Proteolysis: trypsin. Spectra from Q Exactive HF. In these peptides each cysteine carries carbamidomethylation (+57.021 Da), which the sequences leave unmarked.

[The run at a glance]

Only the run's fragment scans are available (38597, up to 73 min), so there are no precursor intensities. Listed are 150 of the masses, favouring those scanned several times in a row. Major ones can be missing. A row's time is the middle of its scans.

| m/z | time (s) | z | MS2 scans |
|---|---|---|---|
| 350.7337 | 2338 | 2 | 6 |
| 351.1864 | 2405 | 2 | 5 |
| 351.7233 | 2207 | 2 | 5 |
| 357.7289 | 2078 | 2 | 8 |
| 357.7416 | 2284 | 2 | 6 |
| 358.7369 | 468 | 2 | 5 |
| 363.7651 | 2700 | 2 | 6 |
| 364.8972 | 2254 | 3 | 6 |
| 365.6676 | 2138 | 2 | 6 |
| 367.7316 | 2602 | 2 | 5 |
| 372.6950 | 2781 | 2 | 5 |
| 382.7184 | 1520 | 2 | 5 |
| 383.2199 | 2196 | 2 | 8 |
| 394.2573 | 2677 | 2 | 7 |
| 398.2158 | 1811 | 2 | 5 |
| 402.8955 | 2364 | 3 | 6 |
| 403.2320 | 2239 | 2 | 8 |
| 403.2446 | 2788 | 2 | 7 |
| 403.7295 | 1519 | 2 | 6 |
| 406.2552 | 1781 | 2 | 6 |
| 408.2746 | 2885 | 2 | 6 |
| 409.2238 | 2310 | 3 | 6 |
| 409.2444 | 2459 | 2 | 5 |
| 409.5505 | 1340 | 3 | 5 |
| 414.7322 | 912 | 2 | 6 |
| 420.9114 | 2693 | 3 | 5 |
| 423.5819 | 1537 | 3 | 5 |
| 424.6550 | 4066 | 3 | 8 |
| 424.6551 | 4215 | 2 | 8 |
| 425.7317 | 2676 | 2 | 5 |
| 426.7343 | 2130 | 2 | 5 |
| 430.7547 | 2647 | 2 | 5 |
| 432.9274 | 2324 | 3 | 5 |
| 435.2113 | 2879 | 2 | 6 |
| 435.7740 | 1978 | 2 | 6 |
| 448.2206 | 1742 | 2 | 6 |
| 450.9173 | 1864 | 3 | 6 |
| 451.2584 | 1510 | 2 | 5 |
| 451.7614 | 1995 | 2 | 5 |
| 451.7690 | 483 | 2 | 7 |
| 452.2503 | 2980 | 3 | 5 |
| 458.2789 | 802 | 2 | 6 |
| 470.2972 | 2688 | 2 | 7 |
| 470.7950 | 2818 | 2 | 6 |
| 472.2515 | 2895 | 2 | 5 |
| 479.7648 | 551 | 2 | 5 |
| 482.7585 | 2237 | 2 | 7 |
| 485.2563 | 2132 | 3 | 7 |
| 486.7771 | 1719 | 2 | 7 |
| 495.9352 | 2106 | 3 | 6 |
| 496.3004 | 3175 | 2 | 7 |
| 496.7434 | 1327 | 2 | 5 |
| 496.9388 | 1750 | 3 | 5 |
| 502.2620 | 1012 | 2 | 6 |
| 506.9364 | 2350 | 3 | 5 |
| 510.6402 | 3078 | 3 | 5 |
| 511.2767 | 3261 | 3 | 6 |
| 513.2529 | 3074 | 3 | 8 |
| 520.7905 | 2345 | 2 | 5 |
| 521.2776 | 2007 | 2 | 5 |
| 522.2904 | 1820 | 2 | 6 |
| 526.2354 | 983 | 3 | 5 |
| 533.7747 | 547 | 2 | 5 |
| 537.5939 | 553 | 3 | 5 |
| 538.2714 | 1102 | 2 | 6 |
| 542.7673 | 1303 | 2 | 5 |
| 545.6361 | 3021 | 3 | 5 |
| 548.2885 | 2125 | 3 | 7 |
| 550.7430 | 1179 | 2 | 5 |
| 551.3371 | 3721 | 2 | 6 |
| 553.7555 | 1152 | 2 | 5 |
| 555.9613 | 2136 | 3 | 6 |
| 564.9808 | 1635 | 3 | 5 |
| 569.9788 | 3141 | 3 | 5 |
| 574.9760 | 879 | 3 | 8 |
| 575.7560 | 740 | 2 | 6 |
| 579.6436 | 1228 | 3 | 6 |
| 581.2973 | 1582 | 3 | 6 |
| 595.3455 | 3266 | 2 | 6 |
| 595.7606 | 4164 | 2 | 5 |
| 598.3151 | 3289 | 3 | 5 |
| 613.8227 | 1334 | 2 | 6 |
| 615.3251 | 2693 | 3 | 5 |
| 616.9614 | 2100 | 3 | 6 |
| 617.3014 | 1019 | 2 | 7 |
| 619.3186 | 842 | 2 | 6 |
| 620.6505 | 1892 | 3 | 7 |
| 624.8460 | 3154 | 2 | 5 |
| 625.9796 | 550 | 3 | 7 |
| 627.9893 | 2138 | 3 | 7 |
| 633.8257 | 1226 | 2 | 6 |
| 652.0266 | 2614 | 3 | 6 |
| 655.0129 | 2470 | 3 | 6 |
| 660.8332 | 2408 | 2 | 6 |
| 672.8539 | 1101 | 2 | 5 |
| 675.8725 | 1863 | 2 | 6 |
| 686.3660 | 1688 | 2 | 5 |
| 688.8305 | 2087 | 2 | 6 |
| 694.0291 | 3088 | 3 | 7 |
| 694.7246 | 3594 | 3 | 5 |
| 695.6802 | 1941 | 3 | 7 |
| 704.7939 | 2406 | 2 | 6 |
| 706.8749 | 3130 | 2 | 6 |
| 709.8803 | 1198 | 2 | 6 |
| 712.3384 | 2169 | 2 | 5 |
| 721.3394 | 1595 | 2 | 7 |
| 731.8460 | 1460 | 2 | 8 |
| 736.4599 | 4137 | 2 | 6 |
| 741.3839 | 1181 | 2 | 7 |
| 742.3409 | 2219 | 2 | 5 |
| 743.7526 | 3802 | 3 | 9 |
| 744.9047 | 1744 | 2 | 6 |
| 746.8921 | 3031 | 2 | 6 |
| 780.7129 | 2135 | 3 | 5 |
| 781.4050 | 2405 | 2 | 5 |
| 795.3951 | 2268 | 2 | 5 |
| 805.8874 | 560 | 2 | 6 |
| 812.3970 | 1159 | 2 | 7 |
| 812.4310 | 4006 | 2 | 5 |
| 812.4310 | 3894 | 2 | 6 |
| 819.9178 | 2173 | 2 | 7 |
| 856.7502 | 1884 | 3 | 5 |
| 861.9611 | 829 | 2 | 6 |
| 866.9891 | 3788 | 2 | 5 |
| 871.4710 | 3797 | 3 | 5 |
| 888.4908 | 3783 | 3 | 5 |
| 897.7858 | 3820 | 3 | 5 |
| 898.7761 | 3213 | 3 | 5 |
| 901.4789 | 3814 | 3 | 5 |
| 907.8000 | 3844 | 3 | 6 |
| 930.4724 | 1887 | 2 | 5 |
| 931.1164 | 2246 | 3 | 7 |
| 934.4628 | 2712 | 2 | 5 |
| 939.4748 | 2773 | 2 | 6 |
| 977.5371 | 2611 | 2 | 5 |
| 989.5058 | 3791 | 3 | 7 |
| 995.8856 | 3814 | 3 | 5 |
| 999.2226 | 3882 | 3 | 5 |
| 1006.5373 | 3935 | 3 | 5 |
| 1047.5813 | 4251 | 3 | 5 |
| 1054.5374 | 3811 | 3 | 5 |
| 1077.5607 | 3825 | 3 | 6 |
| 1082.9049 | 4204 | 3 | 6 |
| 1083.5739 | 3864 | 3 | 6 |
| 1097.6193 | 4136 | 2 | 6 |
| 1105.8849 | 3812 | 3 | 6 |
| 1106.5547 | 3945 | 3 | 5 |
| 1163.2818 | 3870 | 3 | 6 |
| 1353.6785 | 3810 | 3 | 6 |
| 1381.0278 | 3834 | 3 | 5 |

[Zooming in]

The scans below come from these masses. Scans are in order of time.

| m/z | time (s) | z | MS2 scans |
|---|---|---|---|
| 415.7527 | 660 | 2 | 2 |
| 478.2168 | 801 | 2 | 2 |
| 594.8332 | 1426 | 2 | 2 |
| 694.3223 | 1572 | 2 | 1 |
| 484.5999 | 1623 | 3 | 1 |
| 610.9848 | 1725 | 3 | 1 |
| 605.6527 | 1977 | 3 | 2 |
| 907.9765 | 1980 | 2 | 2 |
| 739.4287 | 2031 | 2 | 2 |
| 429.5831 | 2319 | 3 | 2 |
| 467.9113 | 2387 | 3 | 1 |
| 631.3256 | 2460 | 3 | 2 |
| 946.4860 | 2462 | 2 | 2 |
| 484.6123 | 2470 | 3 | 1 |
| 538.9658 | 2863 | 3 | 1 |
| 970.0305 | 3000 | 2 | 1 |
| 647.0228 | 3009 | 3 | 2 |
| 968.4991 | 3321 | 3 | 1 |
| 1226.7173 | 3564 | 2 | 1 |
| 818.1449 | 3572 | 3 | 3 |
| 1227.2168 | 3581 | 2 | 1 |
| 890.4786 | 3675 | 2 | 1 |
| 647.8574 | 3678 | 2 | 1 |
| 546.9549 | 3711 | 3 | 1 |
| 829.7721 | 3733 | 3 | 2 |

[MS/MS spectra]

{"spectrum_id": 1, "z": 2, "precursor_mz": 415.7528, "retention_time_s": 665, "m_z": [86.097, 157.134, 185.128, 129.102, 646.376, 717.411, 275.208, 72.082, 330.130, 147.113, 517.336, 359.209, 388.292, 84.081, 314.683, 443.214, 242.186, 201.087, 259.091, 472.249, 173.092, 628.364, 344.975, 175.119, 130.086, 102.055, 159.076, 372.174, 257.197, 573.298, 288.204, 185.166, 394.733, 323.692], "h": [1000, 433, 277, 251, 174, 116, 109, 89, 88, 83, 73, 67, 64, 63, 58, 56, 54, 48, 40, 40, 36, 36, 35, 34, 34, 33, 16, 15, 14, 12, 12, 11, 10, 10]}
Proposed peptide: no confident match

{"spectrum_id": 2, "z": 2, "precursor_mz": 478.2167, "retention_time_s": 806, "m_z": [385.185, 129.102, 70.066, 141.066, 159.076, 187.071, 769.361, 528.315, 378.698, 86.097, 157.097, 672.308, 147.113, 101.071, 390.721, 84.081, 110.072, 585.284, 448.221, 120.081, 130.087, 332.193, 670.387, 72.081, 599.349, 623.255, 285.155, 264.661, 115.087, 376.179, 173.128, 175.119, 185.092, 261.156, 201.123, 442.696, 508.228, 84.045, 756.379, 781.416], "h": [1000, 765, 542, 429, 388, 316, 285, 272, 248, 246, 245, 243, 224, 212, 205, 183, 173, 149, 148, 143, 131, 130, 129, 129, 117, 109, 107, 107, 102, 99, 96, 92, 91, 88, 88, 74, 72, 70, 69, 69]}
Proposed peptide: ADPSHWDK - firm, 99%
Peaks accounted for:
  147.113 y1
  448.221 y3
  585.284 y4
  672.308 y5
  769.361 y6
  385.185 y6++
  442.696 y7++
  187.071 b2
  129.102 y1-H2O
  130.087 y1-NH3
  376.179 y6-H2O++
  159.076 a2
  157.097 int PS-CO
  185.092 int PS
  508.228 int PSHW
  623.255 int PSHWD
  70.066 imm(P)
  84.081 imm(K-NH3)
  110.072 imm(H)

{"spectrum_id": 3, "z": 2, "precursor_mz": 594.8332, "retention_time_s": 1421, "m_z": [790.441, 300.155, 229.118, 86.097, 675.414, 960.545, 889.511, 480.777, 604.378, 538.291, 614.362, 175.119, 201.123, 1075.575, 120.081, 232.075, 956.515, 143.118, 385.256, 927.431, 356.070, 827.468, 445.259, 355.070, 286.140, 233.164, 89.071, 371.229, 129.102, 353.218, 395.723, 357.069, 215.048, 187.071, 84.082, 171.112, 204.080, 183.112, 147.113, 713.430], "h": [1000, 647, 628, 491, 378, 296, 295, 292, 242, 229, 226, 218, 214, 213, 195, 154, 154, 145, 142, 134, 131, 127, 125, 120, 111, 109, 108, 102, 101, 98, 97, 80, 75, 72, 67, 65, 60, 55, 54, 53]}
Proposed peptide: IDAVDASTIKR - firm, 99%
Peaks accounted for:
  175.119 y1
  604.378 y5
  675.414 y6
  790.441 y7
  395.723 y7++
  889.511 y8
  445.259 y8++
  960.545 y9
  480.777 y9++
  1075.575 y10
  538.291 y10++
  229.118 b2
  300.155 b3
  201.123 a2
  143.118 int AV-CO
  171.112 int AV
  187.071 int DA
  286.140 int DAV
  84.082 imm(K-NH3)
  86.097 imm(L/I)

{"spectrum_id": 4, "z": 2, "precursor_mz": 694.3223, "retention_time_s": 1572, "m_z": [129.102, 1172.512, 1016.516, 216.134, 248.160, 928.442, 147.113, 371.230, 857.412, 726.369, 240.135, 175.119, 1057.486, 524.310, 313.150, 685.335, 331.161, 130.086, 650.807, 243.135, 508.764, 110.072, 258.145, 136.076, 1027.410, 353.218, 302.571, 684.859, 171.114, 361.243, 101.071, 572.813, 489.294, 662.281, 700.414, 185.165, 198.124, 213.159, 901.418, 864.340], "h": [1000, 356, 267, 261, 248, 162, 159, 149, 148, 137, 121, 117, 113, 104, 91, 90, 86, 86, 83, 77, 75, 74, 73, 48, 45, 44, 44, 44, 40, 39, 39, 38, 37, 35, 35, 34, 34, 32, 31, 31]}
Proposed peptide: SKDEAMSDYITK - firm, 99%
Peaks accounted for:
  147.113 y1
  248.160 y2
  361.243 y3
  524.310 y4
  726.369 y6
  857.412 y7
  928.442 y8
  1057.486 y9
  1172.512 y10
  650.807 y11++
  216.134 b2
  331.161 b3
  662.281 b6
  864.340 b8
  1027.410 b9
  129.102 y1-H2O
  130.086 y1-NH3
  198.124 b2-H2O
  313.150 b3-H2O
  136.076 imm(Y)

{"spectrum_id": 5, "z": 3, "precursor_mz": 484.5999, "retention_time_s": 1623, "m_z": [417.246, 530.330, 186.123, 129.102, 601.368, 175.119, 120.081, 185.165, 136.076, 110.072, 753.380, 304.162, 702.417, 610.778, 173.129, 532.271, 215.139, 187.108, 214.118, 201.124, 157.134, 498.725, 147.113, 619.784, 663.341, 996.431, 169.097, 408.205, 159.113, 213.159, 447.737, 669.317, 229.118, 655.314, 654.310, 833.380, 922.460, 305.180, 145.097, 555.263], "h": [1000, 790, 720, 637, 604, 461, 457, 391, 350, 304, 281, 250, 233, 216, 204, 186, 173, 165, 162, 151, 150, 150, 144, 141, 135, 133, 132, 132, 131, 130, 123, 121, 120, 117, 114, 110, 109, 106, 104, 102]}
Proposed peptide: SGKKDFSTAILER - firm, 99%
Peaks accounted for:
  175.119 y1
  304.162 y2
  417.246 y3
  530.330 y4
  601.368 y5
  702.417 y6
  663.341 b6
  922.460 b9
  120.081 imm(F)

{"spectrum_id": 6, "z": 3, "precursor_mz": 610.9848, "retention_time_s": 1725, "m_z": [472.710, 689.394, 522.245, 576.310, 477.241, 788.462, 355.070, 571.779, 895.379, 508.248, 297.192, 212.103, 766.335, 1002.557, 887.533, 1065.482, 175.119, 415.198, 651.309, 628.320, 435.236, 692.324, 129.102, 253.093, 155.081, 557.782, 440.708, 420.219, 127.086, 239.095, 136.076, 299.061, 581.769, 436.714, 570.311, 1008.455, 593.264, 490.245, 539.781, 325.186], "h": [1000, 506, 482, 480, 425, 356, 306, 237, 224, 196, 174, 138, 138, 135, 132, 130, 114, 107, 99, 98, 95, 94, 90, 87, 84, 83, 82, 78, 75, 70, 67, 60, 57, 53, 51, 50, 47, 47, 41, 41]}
Proposed peptide: M(+15.99)DKSTIHDVVLVGGSTR - firm, 99%
Peaks accounted for:
  175.119 y1
  420.219 y4
  477.241 y5
  576.310 y6
  689.394 y7
  788.462 y8
  887.533 y9
  1002.557 y10
  570.311 y11++
  692.324 b6
  415.198 b7++
  472.710 b8++
  522.245 b9++
  571.779 b10++
  628.320 b11++
  253.093 int HD

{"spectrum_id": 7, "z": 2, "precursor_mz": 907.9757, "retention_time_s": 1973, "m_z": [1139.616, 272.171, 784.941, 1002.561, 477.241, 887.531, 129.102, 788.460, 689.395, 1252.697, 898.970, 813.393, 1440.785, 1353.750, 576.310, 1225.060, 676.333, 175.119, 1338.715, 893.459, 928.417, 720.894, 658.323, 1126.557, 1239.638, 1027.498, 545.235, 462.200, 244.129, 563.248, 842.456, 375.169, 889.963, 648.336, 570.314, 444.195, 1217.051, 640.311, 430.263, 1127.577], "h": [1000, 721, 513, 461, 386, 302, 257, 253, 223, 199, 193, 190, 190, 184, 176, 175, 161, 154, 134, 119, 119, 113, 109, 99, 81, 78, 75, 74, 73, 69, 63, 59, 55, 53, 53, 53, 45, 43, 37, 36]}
Relative to scan 6, the neutral mass is about 16.00 Da lighter. Shared peaks include scan 6's y1, y5, y6, y7, y8, y9, y10 and y11++. Moved by the same mass: scan 6's b6 to 676.333.
Proposed peptide: MDKSTIHDVVLVGGSTR - firm, 99%
Peaks accounted for:
  175.119 y1
  477.241 y5
  576.310 y6
  689.395 y7
  788.460 y8
  887.531 y9
  1002.561 y10
  1139.616 y11
  570.314 y11++
  1252.697 y12
  1353.750 y13
  1440.785 y14
  720.894 y14++
  784.941 y15++
  842.456 y16++
  375.169 b3
  462.200 b4
  563.248 b5
  676.333 b6
  813.393 b7
  928.417 b8
  1027.498 b9
  1126.557 b10
  1239.638 b11
  1338.715 b12
  444.195 b4-H2O
  545.235 b5-H2O
  658.323 b6-H2O
  648.336 a6
  898.970 p-H2O++
  244.129 int DK
  430.263 int KSTI

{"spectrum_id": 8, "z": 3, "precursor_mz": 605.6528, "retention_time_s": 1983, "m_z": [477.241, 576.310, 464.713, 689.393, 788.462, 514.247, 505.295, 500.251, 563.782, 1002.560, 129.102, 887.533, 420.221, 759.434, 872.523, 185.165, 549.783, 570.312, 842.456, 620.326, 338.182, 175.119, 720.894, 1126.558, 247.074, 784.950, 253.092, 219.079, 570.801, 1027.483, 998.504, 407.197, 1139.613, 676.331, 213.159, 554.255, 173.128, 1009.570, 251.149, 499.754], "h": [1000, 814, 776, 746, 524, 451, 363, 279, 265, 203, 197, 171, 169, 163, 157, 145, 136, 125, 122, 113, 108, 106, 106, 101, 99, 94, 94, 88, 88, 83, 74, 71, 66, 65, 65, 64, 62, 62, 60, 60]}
Same neutral mass as scan 7, in a different charge state and at about the same time. Shared peaks include scan 7's y8, y9, y10, y11, y11++, y14++, y15++ and y16++.
Proposed peptide: MDKSTIHDVVLVGGSTR - firm, 99%
Peaks accounted for:
  175.119 y1
  420.221 y4
  477.241 y5
  576.310 y6
  689.393 y7
  788.462 y8
  887.533 y9
  1002.560 y10
  1139.613 y11
  570.312 y11++
  720.894 y14++
  784.950 y15++
  842.456 y16++
  247.074 b2
  676.331 b6
  407.197 b7++
  464.713 b8++
  1027.483 b9
  514.247 b9++
  1126.558 b10
  563.782 b10++
  620.326 b11++
  219.079 a2
  185.165 int VL-CO
  213.159 int VL
  251.149 int IH
  253.092 int HD

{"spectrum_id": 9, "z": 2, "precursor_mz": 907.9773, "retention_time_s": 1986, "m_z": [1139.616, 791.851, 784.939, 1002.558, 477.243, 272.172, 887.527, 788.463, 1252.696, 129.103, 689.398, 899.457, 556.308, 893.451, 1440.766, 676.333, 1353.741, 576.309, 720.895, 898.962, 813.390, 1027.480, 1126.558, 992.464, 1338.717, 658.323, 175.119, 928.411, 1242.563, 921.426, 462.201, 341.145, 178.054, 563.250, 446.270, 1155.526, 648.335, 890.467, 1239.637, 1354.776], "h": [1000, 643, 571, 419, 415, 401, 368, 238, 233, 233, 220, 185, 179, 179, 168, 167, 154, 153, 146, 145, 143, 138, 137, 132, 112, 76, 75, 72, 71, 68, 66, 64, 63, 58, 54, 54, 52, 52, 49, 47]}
Same precursor as scan 7 and at about the same time. The peaks in common include that scan's y9, y10, y11, y12, y13, y14, y14++ and y15++.
Proposed peptide: MDKSTIHDVVLVGGSTR - firm, 99%
Peaks accounted for:
  175.119 y1
  477.243 y5
  576.309 y6
  689.398 y7
  788.463 y8
  887.527 y9
  1002.558 y10
  1139.616 y11
  1252.696 y12
  1353.741 y13
  1440.766 y14
  720.895 y14++
  784.939 y15++
  462.201 b4
  563.250 b5
  676.333 b6
  813.390 b7
  928.411 b8
  1027.480 b9
  1126.558 b10
  1239.637 b11
  1338.717 b12
  658.323 b6-H2O
  648.335 a6
  898.962 p-H2O++
  899.457 p-NH3++

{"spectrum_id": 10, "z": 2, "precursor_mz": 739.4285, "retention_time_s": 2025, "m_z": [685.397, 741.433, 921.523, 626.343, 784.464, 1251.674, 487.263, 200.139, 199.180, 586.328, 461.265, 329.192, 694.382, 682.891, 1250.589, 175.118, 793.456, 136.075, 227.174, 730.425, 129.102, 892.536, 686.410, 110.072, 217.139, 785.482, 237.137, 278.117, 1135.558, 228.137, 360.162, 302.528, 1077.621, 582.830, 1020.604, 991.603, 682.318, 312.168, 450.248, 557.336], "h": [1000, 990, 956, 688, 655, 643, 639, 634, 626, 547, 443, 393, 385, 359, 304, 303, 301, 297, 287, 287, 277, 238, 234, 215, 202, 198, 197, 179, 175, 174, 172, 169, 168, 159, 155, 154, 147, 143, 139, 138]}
Proposed peptide: ILSSGVHVVVGTPGR - firm, 99%
Peaks accounted for:
  175.118 y1
  329.192 y3
  487.263 y5
  586.328 y6
  685.397 y7
  784.464 y8
  921.523 y9
  461.265 y9++
  1020.604 y10
  1077.621 y11
  582.830 y12++
  1251.674 y13
  626.343 y13++
  682.891 y14++
  227.174 b2
  557.336 b6
  694.382 b7
  793.456 b8
  892.536 b9
  991.603 b10
  312.168 y3-NH3
  199.180 a2
  730.425 p-H2O++
  110.072 imm(H)

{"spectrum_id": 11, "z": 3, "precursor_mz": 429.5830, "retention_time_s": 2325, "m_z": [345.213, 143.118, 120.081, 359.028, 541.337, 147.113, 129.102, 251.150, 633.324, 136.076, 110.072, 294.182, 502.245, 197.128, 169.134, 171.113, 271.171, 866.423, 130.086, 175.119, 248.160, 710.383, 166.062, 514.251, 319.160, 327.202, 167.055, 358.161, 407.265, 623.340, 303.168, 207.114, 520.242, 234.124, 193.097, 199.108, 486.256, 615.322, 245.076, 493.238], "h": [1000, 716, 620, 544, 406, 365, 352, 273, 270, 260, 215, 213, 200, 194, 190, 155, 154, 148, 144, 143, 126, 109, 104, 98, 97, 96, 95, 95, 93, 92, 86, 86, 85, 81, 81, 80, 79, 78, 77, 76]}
Proposed peptide: FKDEIIPVPTK - firm, 99%
Peaks accounted for:
  147.113 y1
  248.160 y2
  345.213 y3
  541.337 y5
  271.171 y5++
  520.242 b4
  633.324 b5
  129.102 y1-H2O
  130.086 y1-NH3
  327.202 y3-H2O
  294.182 int PVP
  358.161 int DEI
  407.265 int IPVP
  486.256 int KDEI
  120.081 imm(F)

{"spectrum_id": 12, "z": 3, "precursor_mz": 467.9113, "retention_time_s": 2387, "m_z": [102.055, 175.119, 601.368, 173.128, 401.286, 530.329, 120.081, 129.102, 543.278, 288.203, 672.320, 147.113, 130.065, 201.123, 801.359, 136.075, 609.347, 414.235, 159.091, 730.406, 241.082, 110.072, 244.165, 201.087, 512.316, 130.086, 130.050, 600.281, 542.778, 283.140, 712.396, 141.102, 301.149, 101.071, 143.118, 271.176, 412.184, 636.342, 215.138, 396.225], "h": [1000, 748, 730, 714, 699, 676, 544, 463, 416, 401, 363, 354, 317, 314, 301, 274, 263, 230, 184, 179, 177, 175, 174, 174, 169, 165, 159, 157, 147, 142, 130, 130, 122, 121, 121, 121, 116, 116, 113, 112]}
Proposed peptide: KGDIEEEAELLR - tentative, 50%; alternatively KGDLEEEAELLR - tentative, 50%
These differ only by I and L, which have the same mass.
Peaks accounted for (first sequence):
  175.119 y1
  288.203 y2
  401.286 y3
  530.329 y4
  601.368 y5
  730.406 y6
  301.149 b3
  414.235 b4
  543.278 b5
  672.320 b6
  801.359 b7
  271.176 y2-NH3
  512.316 y4-H2O
  712.396 y6-H2O
  542.778 y9-NH3++
  283.140 b3-H2O
  396.225 b4-H2O
  201.087 int EA
  102.055 imm(E)

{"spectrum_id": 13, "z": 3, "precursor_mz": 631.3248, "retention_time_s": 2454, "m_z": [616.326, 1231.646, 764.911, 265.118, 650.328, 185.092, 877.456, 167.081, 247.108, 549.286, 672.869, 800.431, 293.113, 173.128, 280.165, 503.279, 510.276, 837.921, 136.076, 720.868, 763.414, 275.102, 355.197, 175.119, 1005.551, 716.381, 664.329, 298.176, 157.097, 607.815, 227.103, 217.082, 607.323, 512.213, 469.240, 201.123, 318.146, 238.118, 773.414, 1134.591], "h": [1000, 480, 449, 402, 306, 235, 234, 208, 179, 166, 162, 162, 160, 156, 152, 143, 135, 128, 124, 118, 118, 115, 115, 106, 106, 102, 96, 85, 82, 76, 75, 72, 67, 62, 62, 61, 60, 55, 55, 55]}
Proposed peptide: EYAPSIPEKNITCLTR - firm, 99%
Peaks accounted for:
  175.119 y1
  549.286 y4
  650.328 y5
  763.414 y6
  877.456 y7
  1005.551 y8
  503.279 y8++
  1134.591 y9
  1231.646 y10
  616.326 y10++
  672.869 y11++
  716.381 y12++
  764.911 y13++
  510.276 y13+++
  800.431 y14++
  293.113 b2
  607.323 y10-H2O++
  607.815 y10-NH3++
  275.102 b2-H2O
  265.118 a2
  157.097 int PS-CO
  167.081 int PS-H2O
  173.128 int SI-CO
  185.092 int PS
  201.123 int SI
  227.103 int PE
  280.165 int PSI-H2O
  298.176 int PSI
  355.197 int PEK
  469.240 int PEKN
  136.076 imm(Y)

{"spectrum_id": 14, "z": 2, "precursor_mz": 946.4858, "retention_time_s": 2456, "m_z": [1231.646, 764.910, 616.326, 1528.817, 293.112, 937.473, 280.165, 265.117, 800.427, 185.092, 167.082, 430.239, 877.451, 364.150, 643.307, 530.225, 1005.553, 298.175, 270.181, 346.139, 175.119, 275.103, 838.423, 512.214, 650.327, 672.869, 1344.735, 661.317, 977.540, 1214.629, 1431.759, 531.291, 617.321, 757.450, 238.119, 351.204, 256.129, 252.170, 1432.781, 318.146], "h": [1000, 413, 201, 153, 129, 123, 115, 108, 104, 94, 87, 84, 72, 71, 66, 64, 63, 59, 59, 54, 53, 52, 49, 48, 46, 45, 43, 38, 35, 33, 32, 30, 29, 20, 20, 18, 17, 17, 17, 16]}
Same neutral mass as scan 13, in a different charge state and at about the same time. Shared peaks include scan 13's y5, y7, y8, y10, y10++, y11++, y13++ and y14++.
Proposed peptide: EYAPSIPEKNITCLTR - firm, 99%
Peaks accounted for:
  175.119 y1
  650.327 y5
  877.451 y7
  1005.553 y8
  1231.646 y10
  616.326 y10++
  1344.735 y11
  672.869 y11++
  1431.759 y12
  1528.817 y13
  764.910 y13++
  800.427 y14++
  293.112 b2
  364.150 b3
  661.317 b6
  1214.629 y10-NH3
  275.103 b2-H2O
  346.139 b3-H2O
  530.225 b5-H2O
  643.307 b6-H2O
  265.117 a2
  937.473 p-H2O++
  167.082 int PS-H2O
  185.092 int PS
  238.119 int APS-H2O
  256.129 int APS
  280.165 int PSI-H2O
  298.175 int PSI

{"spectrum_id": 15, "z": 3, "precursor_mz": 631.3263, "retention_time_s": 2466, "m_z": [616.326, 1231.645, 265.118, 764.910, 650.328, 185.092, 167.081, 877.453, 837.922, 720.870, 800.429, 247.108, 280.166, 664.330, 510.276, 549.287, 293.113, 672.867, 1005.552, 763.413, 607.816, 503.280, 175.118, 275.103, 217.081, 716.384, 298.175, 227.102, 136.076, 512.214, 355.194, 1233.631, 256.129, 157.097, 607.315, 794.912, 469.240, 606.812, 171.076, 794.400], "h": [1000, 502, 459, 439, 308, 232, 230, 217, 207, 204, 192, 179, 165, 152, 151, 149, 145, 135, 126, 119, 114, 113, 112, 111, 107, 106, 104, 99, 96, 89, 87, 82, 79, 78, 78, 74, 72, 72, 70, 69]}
The same neutral mass as scan 14, at another charge and at about the same time. Recurring here: that scan's y5, y7, y8, y10, y10++, y11++, y13++ and y14++.
Proposed peptide: EYAPSIPEKNITCLTR - firm, 99%
Peaks accounted for:
  175.118 y1
  549.287 y4
  650.328 y5
  763.413 y6
  877.453 y7
  1005.552 y8
  503.280 y8++
  1231.645 y10
  616.326 y10++
  672.867 y11++
  716.384 y12++
  764.910 y13++
  510.276 y13+++
  800.429 y14++
  293.113 b2
  607.315 y10-H2O++
  607.816 y10-NH3++
  275.103 b2-H2O
  265.118 a2
  157.097 int PS-CO
  167.081 int PS-H2O
  185.092 int PS
  227.102 int PE
  256.129 int APS
  280.166 int PSI-H2O
  298.175 int PSI
  355.194 int PEK
  469.240 int PEKN
  136.076 imm(Y)

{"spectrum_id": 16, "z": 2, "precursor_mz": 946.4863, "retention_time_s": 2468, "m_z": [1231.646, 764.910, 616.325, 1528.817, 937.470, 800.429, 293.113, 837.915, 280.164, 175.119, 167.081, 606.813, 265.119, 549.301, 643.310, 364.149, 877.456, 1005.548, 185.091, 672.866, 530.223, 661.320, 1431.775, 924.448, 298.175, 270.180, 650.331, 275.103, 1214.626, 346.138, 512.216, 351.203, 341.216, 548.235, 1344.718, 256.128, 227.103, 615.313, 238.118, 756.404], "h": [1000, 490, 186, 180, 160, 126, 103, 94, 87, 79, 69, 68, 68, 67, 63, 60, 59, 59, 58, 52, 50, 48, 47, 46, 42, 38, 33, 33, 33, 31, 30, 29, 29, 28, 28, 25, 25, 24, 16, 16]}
Same neutral mass as scan 15, at another charge and at about the same time. Recurring here: that scan's y5, y7, y8, y10, y10++, y11++, y13++ and y14++.
Proposed peptide: EYAPSIPEKNITCLTR - firm, 99%
Peaks accounted for:
  175.119 y1
  650.331 y5
  877.456 y7
  1005.548 y8
  1231.646 y10
  616.325 y10++
  1344.718 y11
  672.866 y11++
  1431.775 y12
  1528.817 y13
  764.910 y13++
  800.429 y14++
  293.113 b2
  364.149 b3
  548.235 b5
  661.320 b6
  1214.626 y10-NH3
  756.404 y13-NH3++
  275.103 b2-H2O
  346.138 b3-H2O
  530.223 b5-H2O
  643.310 b6-H2O
  265.119 a2
  937.470 p-H2O++
  167.081 int PS-H2O
  185.091 int PS
  227.103 int PE
  238.118 int APS-H2O
  256.128 int APS
  280.164 int PSI-H2O
  298.175 int PSI

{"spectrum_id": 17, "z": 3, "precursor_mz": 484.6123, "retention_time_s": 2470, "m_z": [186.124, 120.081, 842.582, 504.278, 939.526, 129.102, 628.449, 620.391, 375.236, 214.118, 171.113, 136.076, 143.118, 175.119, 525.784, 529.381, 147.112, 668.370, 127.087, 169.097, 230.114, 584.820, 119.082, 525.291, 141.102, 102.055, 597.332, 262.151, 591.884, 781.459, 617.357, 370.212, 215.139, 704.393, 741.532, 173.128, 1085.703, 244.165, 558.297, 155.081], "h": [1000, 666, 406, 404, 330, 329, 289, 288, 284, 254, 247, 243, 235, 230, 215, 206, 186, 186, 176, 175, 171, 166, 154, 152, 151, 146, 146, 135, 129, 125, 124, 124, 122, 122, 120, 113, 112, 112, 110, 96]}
Proposed peptide: LGITQGTIAHALEK - firm, 99%
Peaks accounted for:
  147.112 y1
  597.332 y5
  668.370 y6
  781.459 y7
  939.526 y9
  584.820 y11++
  171.113 b2
  129.102 y1-H2O
  525.291 y10-H2O++
  525.784 y10-NH3++
  143.118 a2
  102.055 imm(E)
Likely interfering peptide: NVGPSGVTIVIIRK [z=3] - b2 214.118, y4 529.381, y5 628.449, y6 741.532, y7 842.582, y10 1085.703

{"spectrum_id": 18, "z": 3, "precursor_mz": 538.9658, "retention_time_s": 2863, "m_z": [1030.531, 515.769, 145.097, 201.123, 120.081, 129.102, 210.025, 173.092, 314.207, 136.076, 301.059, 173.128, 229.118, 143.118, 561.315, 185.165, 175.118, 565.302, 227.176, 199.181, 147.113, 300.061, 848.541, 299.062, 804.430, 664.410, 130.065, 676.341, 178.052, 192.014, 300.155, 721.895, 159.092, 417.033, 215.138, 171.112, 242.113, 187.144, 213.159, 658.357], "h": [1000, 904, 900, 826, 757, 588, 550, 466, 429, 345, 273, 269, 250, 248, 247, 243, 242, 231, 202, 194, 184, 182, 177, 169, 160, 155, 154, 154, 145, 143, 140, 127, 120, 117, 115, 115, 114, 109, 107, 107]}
Proposed peptide: IASTLVPEKDWSIR - good, 90%
Peaks accounted for:
  175.118 y1
  561.315 y4
  676.341 y5
  804.430 y6
  1030.531 y8
  515.769 y8++
  565.302 y9++
  664.410 b7-H2O
  314.207 int TLV
  159.092 imm(W)

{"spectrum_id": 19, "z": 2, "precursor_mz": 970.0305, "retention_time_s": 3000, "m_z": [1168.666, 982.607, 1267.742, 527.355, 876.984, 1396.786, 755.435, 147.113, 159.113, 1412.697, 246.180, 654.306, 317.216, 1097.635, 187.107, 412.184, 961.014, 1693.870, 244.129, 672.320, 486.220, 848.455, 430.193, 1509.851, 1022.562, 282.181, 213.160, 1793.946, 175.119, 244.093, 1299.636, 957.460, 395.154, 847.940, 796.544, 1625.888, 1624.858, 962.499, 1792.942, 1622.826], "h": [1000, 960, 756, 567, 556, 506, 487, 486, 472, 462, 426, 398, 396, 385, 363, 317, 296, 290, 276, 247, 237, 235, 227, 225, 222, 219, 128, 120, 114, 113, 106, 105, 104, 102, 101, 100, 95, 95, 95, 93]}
Proposed peptide: SVGADVEIADGERLPLAVK - firm, 99%
Peaks accounted for:
  147.113 y1
  246.180 y2
  317.216 y3
  527.355 y5
  796.544 y7
  982.607 y9
  1097.635 y10
  1168.666 y11
  1509.851 y14
  755.435 y14++
  848.455 y16++
  876.984 y17++
  187.107 b2
  244.129 b3
  430.193 b5
  957.460 b10
  1299.636 b13
  1412.697 b14
  1622.826 b16
  1693.870 b17
  1792.942 b18
  412.184 b5-H2O
  159.113 a2
  961.014 p-H2O++
  244.093 int GAD
  282.181 int PLA
  1793.946 b18 iso1

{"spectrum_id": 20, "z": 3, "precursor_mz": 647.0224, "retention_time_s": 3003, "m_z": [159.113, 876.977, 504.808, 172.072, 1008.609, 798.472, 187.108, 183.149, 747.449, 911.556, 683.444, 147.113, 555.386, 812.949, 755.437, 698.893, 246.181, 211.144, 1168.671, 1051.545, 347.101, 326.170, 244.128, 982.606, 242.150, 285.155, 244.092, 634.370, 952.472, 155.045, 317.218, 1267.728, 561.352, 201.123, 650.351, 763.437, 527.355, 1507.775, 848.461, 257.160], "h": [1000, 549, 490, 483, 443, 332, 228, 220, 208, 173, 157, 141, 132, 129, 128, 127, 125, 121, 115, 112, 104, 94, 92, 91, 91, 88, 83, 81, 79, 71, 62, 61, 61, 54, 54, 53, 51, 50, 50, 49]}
Same neutral mass as scan 19, in a different charge state and at about the same time. The peaks in common include that scan's y2, y3, y5, y9, y11, y14++, y16++ and y17++.
Proposed peptide: SVGADVEIADGERLPLAVK - firm, 99%
Peaks accounted for:
  147.113 y1
  246.181 y2
  317.218 y3
  159.113 y3++
  527.355 y5
  982.606 y9
  1168.671 y11
  755.437 y14++
  812.949 y15++
  848.461 y16++
  876.977 y17++
  187.108 b2
  244.128 b3
  183.149 int LP-CO
  211.144 int LP
  244.092 int GAD

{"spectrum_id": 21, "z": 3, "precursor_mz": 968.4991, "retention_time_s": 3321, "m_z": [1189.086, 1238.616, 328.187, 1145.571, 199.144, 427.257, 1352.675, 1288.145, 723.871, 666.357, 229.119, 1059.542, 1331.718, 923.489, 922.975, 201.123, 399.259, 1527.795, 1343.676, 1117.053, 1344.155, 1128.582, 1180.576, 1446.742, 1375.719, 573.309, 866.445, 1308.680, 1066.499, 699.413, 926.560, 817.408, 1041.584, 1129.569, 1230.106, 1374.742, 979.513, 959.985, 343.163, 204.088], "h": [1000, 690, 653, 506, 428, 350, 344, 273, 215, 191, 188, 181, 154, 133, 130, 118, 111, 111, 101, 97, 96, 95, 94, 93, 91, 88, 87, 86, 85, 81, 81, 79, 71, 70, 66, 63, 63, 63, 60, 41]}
Proposed peptide: VVEVVSGDCIVVADDSIPYGSPLAERR with an M+1 precursor - good, 90%
Peaks accounted for:
  573.309 y10++
  922.975 y17++
  979.513 y18++
  1059.542 y19++
  1117.053 y20++
  1145.571 y21++
  1189.086 y22++
  1238.616 y23++
  1288.145 y24++
  1352.675 y25++
  199.144 b2
  328.187 b3
  427.257 b4
  1128.582 y10-NH3
  1180.576 y22-NH3++
  1230.106 y23-NH3++
  1343.676 y25-H2O++
  1344.155 y25-NH3++
  399.259 a4
  201.123 int SI
  229.119 int VE

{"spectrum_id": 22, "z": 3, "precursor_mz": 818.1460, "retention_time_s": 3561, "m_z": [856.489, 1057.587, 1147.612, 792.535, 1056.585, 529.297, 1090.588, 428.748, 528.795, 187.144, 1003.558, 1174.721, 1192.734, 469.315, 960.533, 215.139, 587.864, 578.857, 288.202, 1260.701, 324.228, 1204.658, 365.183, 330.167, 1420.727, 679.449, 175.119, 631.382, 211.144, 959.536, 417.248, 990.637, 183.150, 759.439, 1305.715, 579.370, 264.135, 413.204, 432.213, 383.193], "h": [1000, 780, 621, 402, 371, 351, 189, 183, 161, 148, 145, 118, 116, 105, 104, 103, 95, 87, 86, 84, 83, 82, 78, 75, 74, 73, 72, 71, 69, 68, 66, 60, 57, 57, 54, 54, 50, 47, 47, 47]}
Proposed peptide: KLNLPLLPTTTIGSFPQTLELR - firm, 99%
Peaks accounted for:
  175.119 y1
  288.202 y2
  417.248 y3
  631.382 y5
  759.439 y6
  856.489 y7
  428.748 y7++
  1003.558 y8
  1090.588 y9
  1147.612 y10
  1260.701 y11
  469.315 b4
  679.449 b6
  792.535 b7
  990.637 b9
  1192.734 b11
  1174.721 b11-H2O
  587.864 b11-H2O++
  183.150 int LP-CO
  187.144 int TI-CO
  211.144 int LP
  215.139 int TI
  324.228 int LPL

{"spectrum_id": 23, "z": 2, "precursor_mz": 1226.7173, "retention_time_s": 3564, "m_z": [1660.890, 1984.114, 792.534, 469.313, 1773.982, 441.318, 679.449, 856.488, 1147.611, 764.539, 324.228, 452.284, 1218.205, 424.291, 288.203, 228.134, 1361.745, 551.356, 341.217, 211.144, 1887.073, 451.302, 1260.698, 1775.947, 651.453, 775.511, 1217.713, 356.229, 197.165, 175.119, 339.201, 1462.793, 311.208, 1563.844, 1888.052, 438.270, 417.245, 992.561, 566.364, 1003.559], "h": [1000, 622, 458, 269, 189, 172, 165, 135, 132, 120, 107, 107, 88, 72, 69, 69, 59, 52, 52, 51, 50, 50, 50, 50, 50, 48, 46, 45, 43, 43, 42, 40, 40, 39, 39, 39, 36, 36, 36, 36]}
Same neutral mass as scan 22, in a different charge state and at about the same time. Recurring here: scan 22's b7, y1, y2, y3, y7, y8, y10 and y11.
Proposed peptide: KLNLPLLPTTTIGSFPQTLELR - firm, 99%
Peaks accounted for:
  175.119 y1
  288.203 y2
  417.245 y3
  856.488 y7
  1003.559 y8
  1147.611 y10
  1260.698 y11
  1361.745 y12
  1462.793 y13
  1563.844 y14
  1660.890 y15
  1773.982 y16
  1887.073 y17
  1984.114 y18
  992.561 y18++
  356.229 b3
  469.313 b4
  566.364 b5
  679.449 b6
  792.534 b7
  339.201 b3-NH3
  451.302 b4-H2O
  452.284 b4-NH3
  775.511 b7-NH3
  441.318 a4
  651.453 a6
  764.539 a7
  1217.713 p-H2O++
  1218.205 p-NH3++
  211.144 int LP
  228.134 int LN
  324.228 int LPL
  341.217 int LNL
  438.270 int LNLP

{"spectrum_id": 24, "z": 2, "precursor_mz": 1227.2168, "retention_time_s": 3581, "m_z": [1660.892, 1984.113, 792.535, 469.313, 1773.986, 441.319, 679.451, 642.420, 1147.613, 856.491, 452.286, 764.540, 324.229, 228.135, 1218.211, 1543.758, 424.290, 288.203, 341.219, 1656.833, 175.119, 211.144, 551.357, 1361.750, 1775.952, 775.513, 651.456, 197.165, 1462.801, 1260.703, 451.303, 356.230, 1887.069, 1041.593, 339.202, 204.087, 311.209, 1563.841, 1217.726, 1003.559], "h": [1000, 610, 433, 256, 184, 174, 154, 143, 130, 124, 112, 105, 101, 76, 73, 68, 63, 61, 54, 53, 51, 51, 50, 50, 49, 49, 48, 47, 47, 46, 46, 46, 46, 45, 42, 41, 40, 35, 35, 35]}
Proposed peptide: KLNLPLLPTTTIGSFPQTLELR with an M+1 precursor - firm, 99%
Peaks accounted for:
  175.119 y1
  288.203 y2
  856.491 y7
  1003.559 y8
  1147.613 y10
  1260.703 y11
  1361.750 y12
  1462.801 y13
  1563.841 y14
  1660.892 y15
  1773.986 y16
  1887.069 y17
  1984.113 y18
  356.230 b3
  469.313 b4
  679.451 b6
  792.535 b7
  339.202 b3-NH3
  451.303 b4-H2O
  452.286 b4-NH3
  775.513 b7-NH3
  441.319 a4
  651.456 a6
  764.540 a7
  1218.211 p-NH3++
  211.144 int LP
  228.135 int LN
  324.229 int LPL
  341.219 int LNL

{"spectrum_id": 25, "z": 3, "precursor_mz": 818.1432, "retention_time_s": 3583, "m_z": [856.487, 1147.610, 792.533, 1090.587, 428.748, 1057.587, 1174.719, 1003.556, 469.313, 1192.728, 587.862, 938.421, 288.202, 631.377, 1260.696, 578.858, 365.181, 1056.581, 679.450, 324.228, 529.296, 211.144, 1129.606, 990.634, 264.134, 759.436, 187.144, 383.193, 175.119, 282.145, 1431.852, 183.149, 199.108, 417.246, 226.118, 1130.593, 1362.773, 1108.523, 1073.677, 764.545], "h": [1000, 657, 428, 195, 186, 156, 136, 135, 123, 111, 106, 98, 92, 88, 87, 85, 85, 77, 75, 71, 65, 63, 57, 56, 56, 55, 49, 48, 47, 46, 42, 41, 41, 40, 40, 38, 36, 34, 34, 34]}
Same precursor as scan 22 and at about the same time. Recurring here: that scan's y5, y6, y7, y7++, y8, y9, y10 and y11.
Proposed peptide: KLNLPLLPTTTIGSFPQTLELR - firm, 99%
Peaks accounted for:
  175.119 y1
  288.202 y2
  417.246 y3
  631.377 y5
  759.436 y6
  856.487 y7
  428.748 y7++
  1003.556 y8
  1090.587 y9
  1147.610 y10
  1260.696 y11
  469.313 b4
  679.450 b6
  792.533 b7
  990.634 b9
  1192.728 b11
  1129.606 y10-H2O
  1130.593 y10-NH3
  1073.677 b10-H2O
  1174.719 b11-H2O
  587.862 b11-H2O++
  1431.852 b14-H2O
  183.149 int LP-CO
  199.108 int PT
  211.144 int LP
  226.118 int PQ
  324.228 int LPL

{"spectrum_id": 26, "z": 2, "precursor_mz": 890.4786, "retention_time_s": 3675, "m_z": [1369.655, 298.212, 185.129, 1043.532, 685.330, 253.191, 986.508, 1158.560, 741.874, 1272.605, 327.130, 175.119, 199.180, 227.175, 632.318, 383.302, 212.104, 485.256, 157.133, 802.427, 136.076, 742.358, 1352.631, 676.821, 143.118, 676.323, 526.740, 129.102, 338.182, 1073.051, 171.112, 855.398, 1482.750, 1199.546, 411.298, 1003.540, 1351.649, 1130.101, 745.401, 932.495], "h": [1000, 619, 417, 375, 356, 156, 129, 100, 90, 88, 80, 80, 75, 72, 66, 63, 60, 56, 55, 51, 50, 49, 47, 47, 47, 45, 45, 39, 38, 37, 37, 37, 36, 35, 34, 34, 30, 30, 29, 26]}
Proposed peptide: LALLPNDGPSGLFFYR - firm, 99%
Peaks accounted for:
  175.119 y1
  338.182 y2
  485.256 y3
  632.318 y4
  745.401 y5
  802.427 y6
  986.508 y8
  1043.532 y9
  1158.560 y10
  1272.605 y11
  1369.655 y12
  685.330 y12++
  1482.750 y13
  741.874 y13++
  185.129 b2
  298.212 b3
  411.298 b4
  1351.649 y12-H2O
  1352.631 y12-NH3
  676.323 y12-H2O++
  676.821 y12-NH3++
  157.133 a2
  383.302 a4
  143.118 int GL-CO
  171.112 int GL
  199.180 int LL-CO
  212.104 int PN
  227.175 int LL
  327.130 int PND
  136.076 imm(Y)

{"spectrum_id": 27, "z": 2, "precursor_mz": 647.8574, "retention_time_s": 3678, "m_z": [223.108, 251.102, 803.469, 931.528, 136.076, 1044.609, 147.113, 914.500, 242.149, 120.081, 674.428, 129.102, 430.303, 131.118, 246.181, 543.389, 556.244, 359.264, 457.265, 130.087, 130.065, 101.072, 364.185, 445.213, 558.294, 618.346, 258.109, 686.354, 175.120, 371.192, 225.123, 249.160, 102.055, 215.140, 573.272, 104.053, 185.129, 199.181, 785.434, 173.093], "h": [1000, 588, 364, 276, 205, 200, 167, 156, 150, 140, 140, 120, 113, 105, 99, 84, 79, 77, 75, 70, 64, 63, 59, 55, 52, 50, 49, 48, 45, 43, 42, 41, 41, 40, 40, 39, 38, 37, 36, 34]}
Proposed peptide: SYLQEMLALVK - firm, 99%
Peaks accounted for:
  147.113 y1
  246.181 y2
  359.264 y3
  430.303 y4
  543.389 y5
  674.428 y6
  803.469 y7
  931.528 y8
  1044.609 y9
  251.102 b2
  364.185 b3
  129.102 y1-H2O
  130.087 y1-NH3
  914.500 y8-NH3
  457.265 y8-H2O++
  223.108 a2
  185.129 int LA
  242.149 int LQ
  258.109 int QE
  371.192 int LQE
  445.213 int EMLA
  101.072 imm(Q)
  102.055 imm(E)
  104.053 imm(M)
  136.076 imm(Y)

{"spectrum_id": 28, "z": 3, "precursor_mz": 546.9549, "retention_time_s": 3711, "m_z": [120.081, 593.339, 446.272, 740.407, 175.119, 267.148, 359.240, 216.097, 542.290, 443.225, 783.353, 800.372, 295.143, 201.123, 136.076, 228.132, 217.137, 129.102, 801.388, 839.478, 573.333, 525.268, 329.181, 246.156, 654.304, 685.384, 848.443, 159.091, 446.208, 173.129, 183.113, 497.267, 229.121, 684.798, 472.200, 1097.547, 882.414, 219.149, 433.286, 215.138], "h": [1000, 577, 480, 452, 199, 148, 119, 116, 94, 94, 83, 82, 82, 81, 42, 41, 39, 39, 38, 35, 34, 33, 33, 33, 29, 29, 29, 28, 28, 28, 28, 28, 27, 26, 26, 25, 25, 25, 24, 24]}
Proposed peptide: TNLNVEEVFFSIAR - firm, 99%
Peaks accounted for:
  175.119 y1
  246.156 y2
  359.240 y3
  446.272 y4
  593.339 y5
  740.407 y6
  839.478 y7
  1097.547 y9
  216.097 b2
  329.181 b3
  443.225 b4
  542.290 b5
  800.372 b7
  525.268 b5-NH3
  654.304 b6-NH3
  783.353 b7-NH3
  882.414 b8-NH3
  173.129 int SI-CO
  183.113 int SI-H2O
  201.123 int SI
  228.132 int NL
  267.148 int FF-CO
  295.143 int FF
  472.200 int NVEE
  120.081 imm(F)

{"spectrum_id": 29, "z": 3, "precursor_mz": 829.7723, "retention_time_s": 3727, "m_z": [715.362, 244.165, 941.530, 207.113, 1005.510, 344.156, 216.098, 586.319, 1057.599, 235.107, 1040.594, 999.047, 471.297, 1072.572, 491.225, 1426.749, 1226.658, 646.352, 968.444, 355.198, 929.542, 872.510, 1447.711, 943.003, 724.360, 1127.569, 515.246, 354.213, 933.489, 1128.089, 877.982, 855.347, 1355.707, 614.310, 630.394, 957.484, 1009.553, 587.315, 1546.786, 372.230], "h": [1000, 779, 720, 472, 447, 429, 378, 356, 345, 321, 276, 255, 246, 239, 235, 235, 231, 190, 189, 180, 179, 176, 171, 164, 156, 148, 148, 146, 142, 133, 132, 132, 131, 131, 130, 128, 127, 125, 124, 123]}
Proposed peptide: TNQFLESLKAEGEVILEDVQPK - firm, 99%
Peaks accounted for:
  244.165 y2
  372.230 y3
  471.297 y4
  586.319 y5
  715.362 y6
  941.530 y8
  1040.594 y9
  1226.658 y11
  1355.707 y12
  1426.749 y13
  877.982 y16++
  999.047 y18++
  1072.572 y19++
  216.098 b2
  344.156 b3
  491.225 b4
  1447.711 b13
  724.360 b13++
  1546.786 b14
  354.213 y3-H2O
  355.198 y3-NH3
  933.489 y17-H2O++
  1128.089 y20-NH3++

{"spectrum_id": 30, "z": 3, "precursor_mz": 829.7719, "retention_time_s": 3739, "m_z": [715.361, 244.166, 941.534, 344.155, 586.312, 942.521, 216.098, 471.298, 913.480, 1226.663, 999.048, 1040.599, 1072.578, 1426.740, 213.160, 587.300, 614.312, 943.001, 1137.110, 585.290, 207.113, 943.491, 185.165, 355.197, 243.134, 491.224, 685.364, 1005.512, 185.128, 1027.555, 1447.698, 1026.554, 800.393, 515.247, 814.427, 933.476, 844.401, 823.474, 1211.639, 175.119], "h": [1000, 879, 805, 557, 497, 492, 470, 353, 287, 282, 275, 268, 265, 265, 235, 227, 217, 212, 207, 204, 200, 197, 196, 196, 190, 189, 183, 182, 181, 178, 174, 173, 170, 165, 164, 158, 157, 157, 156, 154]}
The same precursor as scan 29 and at about the same time. Recurring here: that scan's y5, y6, y8, y9, y11, y13, y18++ and y19++.
Proposed peptide: TNQFLESLKAEGEVILEDVQPK - firm, 99%
Peaks accounted for:
  244.166 y2
  471.298 y4
  586.312 y5
  715.361 y6
  941.534 y8
  1040.599 y9
  1226.663 y11
  1426.740 y13
  999.048 y18++
  1072.578 y19++
  216.098 b2
  344.155 b3
  491.224 b4
  933.476 b8
  1447.698 b13
  355.197 y3-NH3
  185.165 int VI-CO
  213.160 int VI
  243.134 int LE

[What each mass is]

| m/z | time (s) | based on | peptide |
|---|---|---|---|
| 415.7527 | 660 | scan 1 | no label |
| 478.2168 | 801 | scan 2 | ADPSHWDK |
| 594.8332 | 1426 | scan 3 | IDAVDASTIKR |
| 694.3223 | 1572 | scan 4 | SKDEAMSDYITK |
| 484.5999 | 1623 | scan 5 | SGKKDFSTAILER |
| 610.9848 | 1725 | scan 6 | M(+15.99)DKSTIHDVVLVGGSTR |
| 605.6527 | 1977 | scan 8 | MDKSTIHDVVLVGGSTR |
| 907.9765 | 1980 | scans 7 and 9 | MDKSTIHDVVLVGGSTR |
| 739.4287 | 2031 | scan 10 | ILSSGVHVVVGTPGR |
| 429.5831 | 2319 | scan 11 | FKDEIIPVPTK |
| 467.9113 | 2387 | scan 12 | KGDIEEEAELLR (I or L uncertain) |
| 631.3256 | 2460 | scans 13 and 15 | EYAPSIPEKNITCLTR |
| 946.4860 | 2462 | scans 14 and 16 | EYAPSIPEKNITCLTR |
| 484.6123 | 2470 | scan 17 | LGITQGTIAHALEK |
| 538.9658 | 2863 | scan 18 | IASTLVPEKDWSIR |
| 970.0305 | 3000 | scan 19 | SVGADVEIADGERLPLAVK |
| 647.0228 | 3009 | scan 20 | SVGADVEIADGERLPLAVK |
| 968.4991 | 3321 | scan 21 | VVEVVSGDCIVVADDSIPYGSPLAERR with an M+1 precursor |
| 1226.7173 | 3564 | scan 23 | KLNLPLLPTTTIGSFPQTLELR |
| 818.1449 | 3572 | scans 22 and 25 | KLNLPLLPTTTIGSFPQTLELR |
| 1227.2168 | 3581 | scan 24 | KLNLPLLPTTTIGSFPQTLELR with an M+1 precursor |
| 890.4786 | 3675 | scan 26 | LALLPNDGPSGLFFYR |
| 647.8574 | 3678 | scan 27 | SYLQEMLALVK |
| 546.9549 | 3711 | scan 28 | TNLNVEEVFFSIAR |
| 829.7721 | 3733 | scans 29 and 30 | TNQFLESLKAEGEVILEDVQPK |